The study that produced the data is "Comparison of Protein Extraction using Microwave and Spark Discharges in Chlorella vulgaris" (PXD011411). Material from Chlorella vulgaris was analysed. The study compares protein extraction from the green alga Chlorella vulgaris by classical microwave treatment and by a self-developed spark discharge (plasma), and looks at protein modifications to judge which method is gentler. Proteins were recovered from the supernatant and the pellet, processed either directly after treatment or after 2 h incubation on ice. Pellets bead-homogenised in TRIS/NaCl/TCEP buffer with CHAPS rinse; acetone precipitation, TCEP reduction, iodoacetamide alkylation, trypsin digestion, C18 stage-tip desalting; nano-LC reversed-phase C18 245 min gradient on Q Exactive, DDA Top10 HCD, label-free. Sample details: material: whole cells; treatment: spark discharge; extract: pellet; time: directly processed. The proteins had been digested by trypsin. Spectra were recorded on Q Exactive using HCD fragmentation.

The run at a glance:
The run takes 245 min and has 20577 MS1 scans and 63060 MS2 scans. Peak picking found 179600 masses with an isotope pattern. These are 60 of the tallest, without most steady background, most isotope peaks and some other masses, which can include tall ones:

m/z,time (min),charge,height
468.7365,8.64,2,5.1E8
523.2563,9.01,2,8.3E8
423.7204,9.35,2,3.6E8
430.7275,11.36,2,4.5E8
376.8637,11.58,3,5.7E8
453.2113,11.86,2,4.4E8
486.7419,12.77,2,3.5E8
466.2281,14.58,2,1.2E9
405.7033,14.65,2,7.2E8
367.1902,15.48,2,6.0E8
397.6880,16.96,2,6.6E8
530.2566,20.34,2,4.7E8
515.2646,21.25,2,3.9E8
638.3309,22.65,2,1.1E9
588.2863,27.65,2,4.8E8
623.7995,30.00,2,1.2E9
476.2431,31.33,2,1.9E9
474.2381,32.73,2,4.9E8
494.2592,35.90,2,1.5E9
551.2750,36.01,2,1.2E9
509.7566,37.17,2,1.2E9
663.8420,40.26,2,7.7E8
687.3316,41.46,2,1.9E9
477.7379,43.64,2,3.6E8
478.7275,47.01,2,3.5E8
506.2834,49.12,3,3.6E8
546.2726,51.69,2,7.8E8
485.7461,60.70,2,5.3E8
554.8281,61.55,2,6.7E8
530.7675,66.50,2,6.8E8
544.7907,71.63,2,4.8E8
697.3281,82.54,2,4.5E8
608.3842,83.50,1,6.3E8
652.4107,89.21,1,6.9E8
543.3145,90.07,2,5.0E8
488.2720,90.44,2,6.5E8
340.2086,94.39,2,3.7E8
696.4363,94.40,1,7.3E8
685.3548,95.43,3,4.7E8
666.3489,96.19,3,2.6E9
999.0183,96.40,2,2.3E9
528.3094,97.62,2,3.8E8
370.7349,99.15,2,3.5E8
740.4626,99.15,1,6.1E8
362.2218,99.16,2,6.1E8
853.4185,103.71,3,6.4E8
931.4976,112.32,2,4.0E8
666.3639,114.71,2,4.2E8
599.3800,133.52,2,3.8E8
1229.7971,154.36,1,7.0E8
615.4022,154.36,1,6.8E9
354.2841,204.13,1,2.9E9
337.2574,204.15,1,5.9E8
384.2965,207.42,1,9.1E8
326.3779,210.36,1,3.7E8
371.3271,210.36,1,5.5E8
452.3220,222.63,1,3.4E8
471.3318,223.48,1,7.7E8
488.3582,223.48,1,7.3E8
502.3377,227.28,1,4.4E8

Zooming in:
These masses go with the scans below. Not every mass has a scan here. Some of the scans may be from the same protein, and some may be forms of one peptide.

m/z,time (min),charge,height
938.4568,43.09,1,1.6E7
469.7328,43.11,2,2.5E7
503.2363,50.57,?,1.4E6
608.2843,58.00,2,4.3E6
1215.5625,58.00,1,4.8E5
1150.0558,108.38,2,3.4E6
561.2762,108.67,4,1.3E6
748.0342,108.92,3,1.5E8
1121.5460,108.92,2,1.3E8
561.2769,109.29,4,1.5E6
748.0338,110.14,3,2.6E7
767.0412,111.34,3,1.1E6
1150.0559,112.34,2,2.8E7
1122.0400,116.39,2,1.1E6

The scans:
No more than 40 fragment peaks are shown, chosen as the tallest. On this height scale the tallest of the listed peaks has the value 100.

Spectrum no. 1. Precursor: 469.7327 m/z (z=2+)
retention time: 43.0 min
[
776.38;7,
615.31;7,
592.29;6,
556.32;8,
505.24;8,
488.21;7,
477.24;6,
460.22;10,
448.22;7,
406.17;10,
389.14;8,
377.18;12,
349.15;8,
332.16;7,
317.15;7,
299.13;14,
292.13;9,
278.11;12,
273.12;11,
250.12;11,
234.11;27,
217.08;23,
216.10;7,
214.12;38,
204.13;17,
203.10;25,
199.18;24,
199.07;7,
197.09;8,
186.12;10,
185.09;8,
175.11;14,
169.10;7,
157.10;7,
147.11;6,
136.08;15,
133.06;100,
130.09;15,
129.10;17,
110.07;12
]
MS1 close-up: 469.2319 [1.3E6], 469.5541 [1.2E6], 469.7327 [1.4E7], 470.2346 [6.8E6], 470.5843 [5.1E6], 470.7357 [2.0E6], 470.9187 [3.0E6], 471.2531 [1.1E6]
Explained peaks: 133.06 y_1+, 234.11 y_2+, 214.12 b_2+, 377.18 b_3+, 448.22 b_4+, 505.24 b_5+, 216.10 y_2-H2O+, 217.08 y_2-NH3+, 317.15 y_3-H2O+, 197.09 b_2-NH3+, 488.21 b_5-NH3+, 186.12 a_2+, 477.24 a_5+, 129.10 internal GV-CO, 157.10 internal GV, 175.11 internal TT-CO, 185.09 internal TT-H2O, 203.10 internal TT, 250.12 internal NY-CO, 278.11 internal NY, 292.13 internal YAG, 349.15 internal NYA, 406.17 internal NYAG, 136.08 imm Y
Call: VNYAGVTTN (almost certain, 99%)

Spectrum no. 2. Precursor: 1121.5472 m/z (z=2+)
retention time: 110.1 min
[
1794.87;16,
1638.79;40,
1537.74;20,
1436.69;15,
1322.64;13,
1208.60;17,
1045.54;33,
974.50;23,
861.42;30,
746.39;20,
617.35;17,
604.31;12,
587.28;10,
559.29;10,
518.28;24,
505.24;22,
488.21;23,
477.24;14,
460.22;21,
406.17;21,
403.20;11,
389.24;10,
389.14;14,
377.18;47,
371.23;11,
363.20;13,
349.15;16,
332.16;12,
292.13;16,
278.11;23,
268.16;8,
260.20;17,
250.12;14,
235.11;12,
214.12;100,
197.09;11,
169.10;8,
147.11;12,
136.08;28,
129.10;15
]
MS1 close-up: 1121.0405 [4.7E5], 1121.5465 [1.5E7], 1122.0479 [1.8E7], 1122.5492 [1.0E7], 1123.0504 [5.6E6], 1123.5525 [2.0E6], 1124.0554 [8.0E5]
Relative to scan 1, the neutral mass is about 1303.63 Da heavier. Recurring here: that scan's b_2+, b_3+ and b_5+. Shifted by that mass: scan 1's y_1+ to 1436.69 (y_12+ here), y_2+ to 1537.74 (y_13+ here).
Explained peaks: 147.11 y_1+, 260.20 y_2+, 389.24 y_3+, 518.28 y_4+, 617.35 y_5+, 746.39 y_6+, 861.42 y_7+, 974.50 y_8+, 1045.54 y_9+, 1208.60 y_10+, 1322.64 y_11+, 1436.69 y_12+, 1537.74 y_13+, 1638.79 y_14+, 1794.87 y_16+, 214.12 b_2+, 377.18 b_3+, 505.24 b_5+, 604.31 b_6+, 129.10 y_1-H2O+, 371.23 y_3-H2O+, 197.09 b_2-NH3+, 488.21 b_5-NH3+, 587.28 b_6-NH3+, 477.24 a_5+, 235.11 internal YA, 250.12 internal NY-CO, 278.11 internal NY, 292.13 internal YAG, 349.15 internal NYA, 406.17 internal NYAG, 136.08 imm Y
Call: VNYAGVTTNNYALDEVEELK (almost certain, 99%)

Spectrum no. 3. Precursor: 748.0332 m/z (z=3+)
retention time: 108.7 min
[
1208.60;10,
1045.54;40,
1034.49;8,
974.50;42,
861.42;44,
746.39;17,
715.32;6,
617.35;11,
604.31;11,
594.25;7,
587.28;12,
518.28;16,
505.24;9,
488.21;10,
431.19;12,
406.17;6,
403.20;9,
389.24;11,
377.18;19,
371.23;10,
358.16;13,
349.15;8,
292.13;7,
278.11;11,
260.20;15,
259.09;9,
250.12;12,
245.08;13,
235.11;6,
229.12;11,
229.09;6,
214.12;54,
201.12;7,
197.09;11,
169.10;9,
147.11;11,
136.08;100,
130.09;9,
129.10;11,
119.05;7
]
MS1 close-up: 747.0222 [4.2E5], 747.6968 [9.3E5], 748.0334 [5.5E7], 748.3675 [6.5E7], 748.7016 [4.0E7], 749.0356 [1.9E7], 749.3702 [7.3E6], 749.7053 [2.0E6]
The same neutral mass as scan 2, at another charge. Shared peaks include scan 2's y_3+, y_4+, y_5+, y_6+, y_7+, y_8+, y_9+ and y_10+.
Explained peaks: 147.11 y_1+, 260.20 y_2+, 389.24 y_3+, 518.28 y_4+, 617.35 y_5+, 746.39 y_6+, 861.42 y_7+, 974.50 y_8+, 1045.54 y_9+, 1208.60 y_10+, 214.12 b_2+, 377.18 b_3+, 505.24 b_5+, 604.31 b_6+, 1034.49 b_10+, 129.10 y_1-H2O+, 130.09 y_1-NH3+, 371.23 y_3-H2O+, 197.09 b_2-NH3+, 488.21 b_5-NH3+, 587.28 b_6-NH3+, 201.12 internal VT, 229.09 internal NN, 229.12 internal LD, 235.11 internal YA, 245.08 internal DE, 250.12 internal NY-CO, 259.09 internal EE, 278.11 internal NY, 292.13 internal YAG, 349.15 internal NYA, 358.16 internal LDE, 406.17 internal NYAG, 431.19 internal TTNN, 136.08 imm Y
Call: VNYAGVTTNNYALDEVEELK (almost certain, 99%)

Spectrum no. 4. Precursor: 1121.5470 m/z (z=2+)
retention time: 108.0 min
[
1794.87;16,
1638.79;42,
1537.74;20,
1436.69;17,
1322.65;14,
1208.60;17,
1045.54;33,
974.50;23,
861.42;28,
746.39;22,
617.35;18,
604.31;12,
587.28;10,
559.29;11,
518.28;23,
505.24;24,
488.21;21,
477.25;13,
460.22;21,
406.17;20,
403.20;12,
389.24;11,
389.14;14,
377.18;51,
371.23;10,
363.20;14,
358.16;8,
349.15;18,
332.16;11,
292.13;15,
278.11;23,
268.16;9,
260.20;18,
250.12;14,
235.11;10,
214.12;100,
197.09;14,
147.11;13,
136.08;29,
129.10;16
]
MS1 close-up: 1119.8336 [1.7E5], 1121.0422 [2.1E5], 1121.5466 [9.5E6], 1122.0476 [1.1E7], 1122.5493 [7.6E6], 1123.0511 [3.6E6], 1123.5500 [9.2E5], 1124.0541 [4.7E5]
Same precursor as scan 2, but 2 min earlier. Shared peaks include that scan's y_8+, y_9+, y_10+, y_11+, y_12+, y_13+, y_14+ and y_16+.
Explained peaks: 147.11 y_1+, 260.20 y_2+, 389.24 y_3+, 518.28 y_4+, 617.35 y_5+, 746.39 y_6+, 861.42 y_7+, 974.50 y_8+, 1045.54 y_9+, 1208.60 y_10+, 1322.65 y_11+, 1436.69 y_12+, 1537.74 y_13+, 1638.79 y_14+, 1794.87 y_16+, 214.12 b_2+, 377.18 b_3+, 505.24 b_5+, 604.31 b_6+, 129.10 y_1-H2O+, 371.23 y_3-H2O+, 197.09 b_2-NH3+, 488.21 b_5-NH3+, 587.28 b_6-NH3+, 477.25 a_5+, 235.11 internal YA, 250.12 internal NY-CO, 278.11 internal NY, 292.13 internal YAG, 349.15 internal NYA, 358.16 internal LDE, 406.17 internal NYAG, 136.08 imm Y
Call: VNYAGVTTNNYALDEVEELK (almost certain, 99%)

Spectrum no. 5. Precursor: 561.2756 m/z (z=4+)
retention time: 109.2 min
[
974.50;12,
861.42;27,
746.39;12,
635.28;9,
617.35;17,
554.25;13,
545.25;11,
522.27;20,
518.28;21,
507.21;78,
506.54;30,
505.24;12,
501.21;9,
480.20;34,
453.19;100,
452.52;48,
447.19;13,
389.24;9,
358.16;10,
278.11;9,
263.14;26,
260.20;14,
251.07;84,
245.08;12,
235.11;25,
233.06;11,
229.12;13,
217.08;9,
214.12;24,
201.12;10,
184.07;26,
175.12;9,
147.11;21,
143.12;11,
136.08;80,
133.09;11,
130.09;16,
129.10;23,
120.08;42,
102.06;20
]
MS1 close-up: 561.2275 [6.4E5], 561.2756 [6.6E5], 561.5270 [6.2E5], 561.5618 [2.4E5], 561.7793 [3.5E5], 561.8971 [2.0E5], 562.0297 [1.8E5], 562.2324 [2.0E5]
The same neutral mass as scan 3, at another charge. Recurring here: that scan's y_1+, y_2+, y_3+, y_4+, y_5+, y_6+, y_7+ and y_8+.
Explained peaks: 147.11 y_1+, 260.20 y_2+, 389.24 y_3+, 518.28 y_4+, 617.35 y_5+, 746.39 y_6+, 861.42 y_7+, 974.50 y_8+, 214.12 b_2+, 505.24 b_5+, 129.10 y_1-H2O+, 130.09 y_1-NH3+, 358.16 internal LDE, 102.06 imm E, 136.08 imm Y
Call: VNYAGVTTNNYALDEVEELK (almost certain, 99%)

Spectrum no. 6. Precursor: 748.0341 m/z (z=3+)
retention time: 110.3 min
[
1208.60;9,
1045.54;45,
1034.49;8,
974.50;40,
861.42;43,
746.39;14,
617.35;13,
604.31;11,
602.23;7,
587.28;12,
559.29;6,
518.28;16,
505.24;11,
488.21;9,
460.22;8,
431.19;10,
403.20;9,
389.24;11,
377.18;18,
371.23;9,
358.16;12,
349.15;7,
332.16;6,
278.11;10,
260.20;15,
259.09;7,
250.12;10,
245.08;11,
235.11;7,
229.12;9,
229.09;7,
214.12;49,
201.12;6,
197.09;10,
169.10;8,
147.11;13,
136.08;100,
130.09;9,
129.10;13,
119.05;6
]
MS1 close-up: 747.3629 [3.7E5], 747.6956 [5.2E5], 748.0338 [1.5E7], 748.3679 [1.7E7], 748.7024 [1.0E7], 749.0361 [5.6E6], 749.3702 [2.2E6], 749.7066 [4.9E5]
The same neutral mass as scan 2, at another charge and at about the same time. Recurring here: that scan's y_3+, y_4+, y_5+, y_6+, y_7+, y_8+, y_9+ and y_10+.
Explained peaks: 147.11 y_1+, 260.20 y_2+, 389.24 y_3+, 518.28 y_4+, 617.35 y_5+, 746.39 y_6+, 861.42 y_7+, 974.50 y_8+, 1045.54 y_9+, 1208.60 y_10+, 214.12 b_2+, 377.18 b_3+, 505.24 b_5+, 604.31 b_6+, 1034.49 b_10+, 129.10 y_1-H2O+, 130.09 y_1-NH3+, 371.23 y_3-H2O+, 197.09 b_2-NH3+, 431.19 b_4-NH3+, 488.21 b_5-NH3+, 587.28 b_6-NH3+, 201.12 internal VT, 229.09 internal NN, 229.12 internal LD, 235.11 internal YA, 245.08 internal DE, 250.12 internal NY-CO, 259.09 internal EE, 278.11 internal NY, 349.15 internal NYA, 358.16 internal LDE, 136.08 imm Y
Call: VNYAGVTTNNYALDEVEELK (almost certain, 99%)

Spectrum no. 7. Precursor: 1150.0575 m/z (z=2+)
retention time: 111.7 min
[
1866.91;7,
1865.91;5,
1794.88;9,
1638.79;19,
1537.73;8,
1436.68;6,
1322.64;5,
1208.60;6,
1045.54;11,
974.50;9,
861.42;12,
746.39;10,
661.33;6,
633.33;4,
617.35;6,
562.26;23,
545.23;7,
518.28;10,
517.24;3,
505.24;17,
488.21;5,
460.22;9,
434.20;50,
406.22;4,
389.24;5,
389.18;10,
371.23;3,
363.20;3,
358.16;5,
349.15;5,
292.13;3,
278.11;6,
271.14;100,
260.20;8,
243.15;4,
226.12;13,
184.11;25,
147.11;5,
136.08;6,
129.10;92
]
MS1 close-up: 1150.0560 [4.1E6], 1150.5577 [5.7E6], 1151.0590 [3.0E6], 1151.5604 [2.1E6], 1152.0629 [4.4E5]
Compared with scan 6, this peptide measures about 57.02 Da heavier. Shared peaks include scan 6's y_3+, y_4+, y_5+, y_6+, y_7+, y_8+, y_9+ and y_10+. Shifted by that mass: scan 6's b_2+ to 271.14, b_3+ to 434.20, b_5+ to 562.26, b_6+ to 661.33.
Explained peaks: 147.11 y_1+, 260.20 y_2+, 389.24 y_3+, 518.28 y_4+, 617.35 y_5+, 746.39 y_6+, 861.42 y_7+, 974.50 y_8+, 1045.54 y_9+, 1208.60 y_10+, 1322.64 y_11+, 1436.68 y_12+, 1537.73 y_13+, 1638.79 y_14+, 1794.88 y_16+, 1865.91 y_17+, 271.14 b_2+, 434.20 b_3+, 505.24 b_4+, 562.26 b_5+, 661.33 b_6+, 371.23 y_3-H2O+, 488.21 b_4-NH3+, 545.23 b_5-NH3+, 129.10 a_1+, 243.15 a_2+, 633.33 a_6+, 278.11 internal NY, 292.13 internal YAG, 349.15 internal NYA, 358.16 internal LDE, 136.08 imm Y, 1866.91 y_17+ M+1
Call: [+57.0215]-VNYAGVTTNNYALDEVEELK (more likely than not, 65%)

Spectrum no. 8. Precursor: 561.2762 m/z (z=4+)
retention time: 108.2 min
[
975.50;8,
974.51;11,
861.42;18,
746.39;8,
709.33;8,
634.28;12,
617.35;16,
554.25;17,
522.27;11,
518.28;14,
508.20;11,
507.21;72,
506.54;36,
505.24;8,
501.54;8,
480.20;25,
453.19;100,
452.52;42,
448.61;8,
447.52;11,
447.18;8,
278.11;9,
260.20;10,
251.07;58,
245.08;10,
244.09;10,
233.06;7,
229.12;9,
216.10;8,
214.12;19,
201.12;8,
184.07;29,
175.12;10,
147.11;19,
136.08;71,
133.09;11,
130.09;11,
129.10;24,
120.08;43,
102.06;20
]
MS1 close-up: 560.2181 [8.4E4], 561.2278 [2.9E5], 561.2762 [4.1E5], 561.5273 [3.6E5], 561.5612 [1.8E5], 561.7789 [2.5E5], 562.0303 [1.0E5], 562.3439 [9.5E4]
The same neutral mass as scan 3, in a different charge state. Shared peaks include that scan's b_5+, y_1+, y_2+, y_4+, y_5+, y_6+, y_7+ and y_8+.
Explained peaks: 147.11 y_1+, 260.20 y_2+, 518.28 y_4+, 617.35 y_5+, 746.39 y_6+, 861.42 y_7+, 974.51 y_8+, 214.12 b_2+, 505.24 b_5+, 129.10 y_1-H2O+, 130.09 y_1-NH3+, 102.06 imm E, 136.08 imm Y
Call: VNYAGVTTNNYALDEVEELK (highly likely, 90%)

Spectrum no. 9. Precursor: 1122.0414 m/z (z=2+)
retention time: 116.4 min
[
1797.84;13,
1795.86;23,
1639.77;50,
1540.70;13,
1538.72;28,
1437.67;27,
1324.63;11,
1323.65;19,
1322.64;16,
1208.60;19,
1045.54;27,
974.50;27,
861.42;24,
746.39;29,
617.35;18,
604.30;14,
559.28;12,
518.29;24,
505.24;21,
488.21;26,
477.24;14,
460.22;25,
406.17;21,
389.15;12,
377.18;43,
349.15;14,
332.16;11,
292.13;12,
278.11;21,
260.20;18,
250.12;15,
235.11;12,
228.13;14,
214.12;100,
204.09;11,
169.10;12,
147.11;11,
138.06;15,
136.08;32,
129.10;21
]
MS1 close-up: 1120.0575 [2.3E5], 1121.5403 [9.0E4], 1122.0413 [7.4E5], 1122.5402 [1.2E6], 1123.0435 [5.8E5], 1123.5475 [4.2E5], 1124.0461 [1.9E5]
Compared with scan 6, the neutral mass is about 0.99 Da heavier. The peaks in common include scan 6's y_2+, y_4+, y_5+, y_6+, y_7+, y_8+, y_9+ and y_10+.
Explained peaks: 147.11 y_1+, 260.20 y_2+, 518.29 y_4+, 617.35 y_5+, 746.39 y_6+, 861.42 y_7+, 974.50 y_8+, 1045.54 y_9+, 1208.60 y_10+, 1322.64 y_11+, 1437.67 y_12+, 1538.72 y_13+, 1639.77 y_14+, 1795.86 y_16+, 214.12 b_2+, 377.18 b_3+, 505.24 b_5+, 604.30 b_6+, 129.10 y_1-H2O+, 488.21 b_5-NH3+, 477.24 a_5+, 228.13 internal AGV, 235.11 internal YA, 250.12 internal NY-CO, 278.11 internal NY, 292.13 internal YAG, 349.15 internal NYA, 406.17 internal NYAG, 136.08 imm Y, 1323.65 y_11+ M+1
Call: VNYAGVTTN[+0.9840]NYALDEVEELK (more likely than not, 70%); or VNYAGVTTNN[+0.9840]YALDEVEELK (less likely, 30%)
The doubt is over which residue is modified.

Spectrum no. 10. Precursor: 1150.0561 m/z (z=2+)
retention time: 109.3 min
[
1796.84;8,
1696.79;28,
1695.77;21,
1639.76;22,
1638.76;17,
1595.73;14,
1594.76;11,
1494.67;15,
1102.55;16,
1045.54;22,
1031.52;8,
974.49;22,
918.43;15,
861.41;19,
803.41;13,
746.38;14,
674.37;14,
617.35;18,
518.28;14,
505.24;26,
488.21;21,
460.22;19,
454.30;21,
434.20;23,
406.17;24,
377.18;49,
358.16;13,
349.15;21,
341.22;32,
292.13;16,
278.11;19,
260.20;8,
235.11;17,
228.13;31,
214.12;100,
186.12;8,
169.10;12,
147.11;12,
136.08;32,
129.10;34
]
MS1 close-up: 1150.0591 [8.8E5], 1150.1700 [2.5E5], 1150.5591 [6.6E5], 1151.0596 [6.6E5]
Explained peaks: 147.11 y_1+, 260.20 y_2+, 518.28 y_4+, 617.35 y_5+, 803.41 y_6+, 918.43 y_7+, 1031.52 y_8+, 1102.55 y_9+, 1594.76 y_13+, 214.12 b_2+, 377.18 b_3+, 505.24 b_5+, 129.10 y_1-H2O+, 488.21 b_5-NH3+, 186.12 a_2+, 228.13 internal AGV, 235.11 internal YA, 278.11 internal NY, 292.13 internal YAG, 349.15 internal NYA, 358.16 internal VEE, 406.17 internal NYAG, 136.08 imm Y
Call: VNYAGVTTNNYALDE[+57.0215]VEELK (about even, 40%); or VNYAGVTTNNYALD[+57.0215]EVEELK (less likely, 20%)
The doubt is over which residue is modified.

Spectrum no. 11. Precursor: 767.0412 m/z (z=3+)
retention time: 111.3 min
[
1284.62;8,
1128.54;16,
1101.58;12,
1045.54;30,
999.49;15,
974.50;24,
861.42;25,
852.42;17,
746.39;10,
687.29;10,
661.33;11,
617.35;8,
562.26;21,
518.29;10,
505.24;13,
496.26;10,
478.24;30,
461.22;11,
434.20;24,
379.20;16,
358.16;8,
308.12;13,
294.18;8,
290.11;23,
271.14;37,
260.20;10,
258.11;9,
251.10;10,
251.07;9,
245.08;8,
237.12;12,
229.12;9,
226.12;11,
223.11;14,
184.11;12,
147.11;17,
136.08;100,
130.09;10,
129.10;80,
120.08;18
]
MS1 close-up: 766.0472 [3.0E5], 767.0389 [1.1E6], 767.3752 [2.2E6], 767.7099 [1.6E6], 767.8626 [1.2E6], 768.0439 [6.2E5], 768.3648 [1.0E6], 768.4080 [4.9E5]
Compared with scan 6, this peptide measures about 57.02 Da heavier. Shared peaks include scan 6's y_1+, y_2+, y_4+, y_5+, y_6+, y_7+, y_8+ and y_9+. Shifted by that mass: scan 6's b_2+ to 271.14, b_3+ to 434.20, b_5+ to 562.26, b_6+ to 661.33.
Explained peaks: 147.11 y_1+, 260.20 y_2+, 518.29 y_4+, 617.35 y_5+, 746.39 y_6+, 861.42 y_7+, 974.50 y_8+, 1045.54 y_9+, 271.14 b_2+, 434.20 b_3+, 505.24 b_4+, 562.26 b_5+, 661.33 b_6+, 130.09 y_1-NH3+, 129.10 a_1+, 229.12 internal LD, 245.08 internal DE, 358.16 internal LDE, 136.08 imm Y
Call: [+57.0215]-VNYAGVTTNNYALDEVEELK (more likely than not, 75%)

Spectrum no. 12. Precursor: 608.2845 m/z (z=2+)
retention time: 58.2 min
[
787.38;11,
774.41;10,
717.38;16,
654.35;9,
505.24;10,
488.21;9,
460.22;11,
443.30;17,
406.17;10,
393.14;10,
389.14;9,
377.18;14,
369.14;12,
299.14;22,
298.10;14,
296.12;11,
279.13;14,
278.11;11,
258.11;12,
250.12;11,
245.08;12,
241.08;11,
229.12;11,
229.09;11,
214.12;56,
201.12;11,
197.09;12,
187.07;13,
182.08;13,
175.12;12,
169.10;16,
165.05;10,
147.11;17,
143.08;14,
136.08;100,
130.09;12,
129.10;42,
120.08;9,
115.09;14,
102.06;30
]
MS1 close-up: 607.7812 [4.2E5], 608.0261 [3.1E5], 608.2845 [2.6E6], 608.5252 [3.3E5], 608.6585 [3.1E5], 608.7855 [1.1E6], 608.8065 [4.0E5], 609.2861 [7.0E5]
Relative to scan 1, this peptide measures about 277.10 Da heavier. Shared peaks include scan 1's b_2+, b_3+ and b_5+.
Explained peaks: 182.08 y_1+, 296.12 y_2+, 214.12 b_2+, 377.18 b_3+, 505.24 b_5+, 278.11 y_2-H2O+, 393.14 y_3-NH3+, 197.09 b_2-NH3+, 488.21 b_5-NH3+, 406.17 internal NYAG, 136.08 imm Y
Call: VNYAGVTTNNY (almost certain, 99%)

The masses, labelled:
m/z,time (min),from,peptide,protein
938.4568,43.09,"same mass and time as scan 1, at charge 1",VNYAGVTTN,Photosystem I reaction center subunit IV (A0A9D4TRA9)
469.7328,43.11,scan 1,VNYAGVTTN,Photosystem I reaction center subunit IV (A0A9D4TRA9)
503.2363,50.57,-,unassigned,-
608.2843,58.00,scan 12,VNYAGVTTNNY,Photosystem I reaction center subunit IV (A0A9D4TRA9)
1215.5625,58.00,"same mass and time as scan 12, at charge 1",VNYAGVTTNNY,Photosystem I reaction center subunit IV (A0A9D4TRA9)
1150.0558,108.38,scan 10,VNYAGVTTNNYALDE[+57.0215]VEELK (only a guess),"Photosystem I reaction center subunit IV (A0A9D4TRA9), if the peptide is right"
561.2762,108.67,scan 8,VNYAGVTTNNYALDEVEELK,Photosystem I reaction center subunit IV (A0A9D4TRA9)
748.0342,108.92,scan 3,VNYAGVTTNNYALDEVEELK,Photosystem I reaction center subunit IV (A0A9D4TRA9)
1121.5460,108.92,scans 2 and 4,VNYAGVTTNNYALDEVEELK,Photosystem I reaction center subunit IV (A0A9D4TRA9)
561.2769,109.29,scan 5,VNYAGVTTNNYALDEVEELK,Photosystem I reaction center subunit IV (A0A9D4TRA9)
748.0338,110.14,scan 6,VNYAGVTTNNYALDEVEELK,Photosystem I reaction center subunit IV (A0A9D4TRA9)
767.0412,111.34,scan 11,[+57.0215]-VNYAGVTTNNYALDEVEELK (uncertain),"Photosystem I reaction center subunit IV (A0A9D4TRA9), if the peptide is right"
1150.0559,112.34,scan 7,[+57.0215]-VNYAGVTTNNYALDEVEELK (uncertain),"Photosystem I reaction center subunit IV (A0A9D4TRA9), if the peptide is right"
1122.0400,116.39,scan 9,VNYAGVTTN[+0.9840]NYALDEVEELK (site uncertain),Photosystem I reaction center subunit IV (A0A9D4TRA9)

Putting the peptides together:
- Scans 1, 2, 3, 4, 5, 6, 8, 9 and 12: 3 peptides of Photosystem I reaction center subunit IV (D9Q98_003953, A0A9D4TRA9). These scans cover residues 79-98 of its 98 residues. Scans 7, 10 and 11 may belong here too.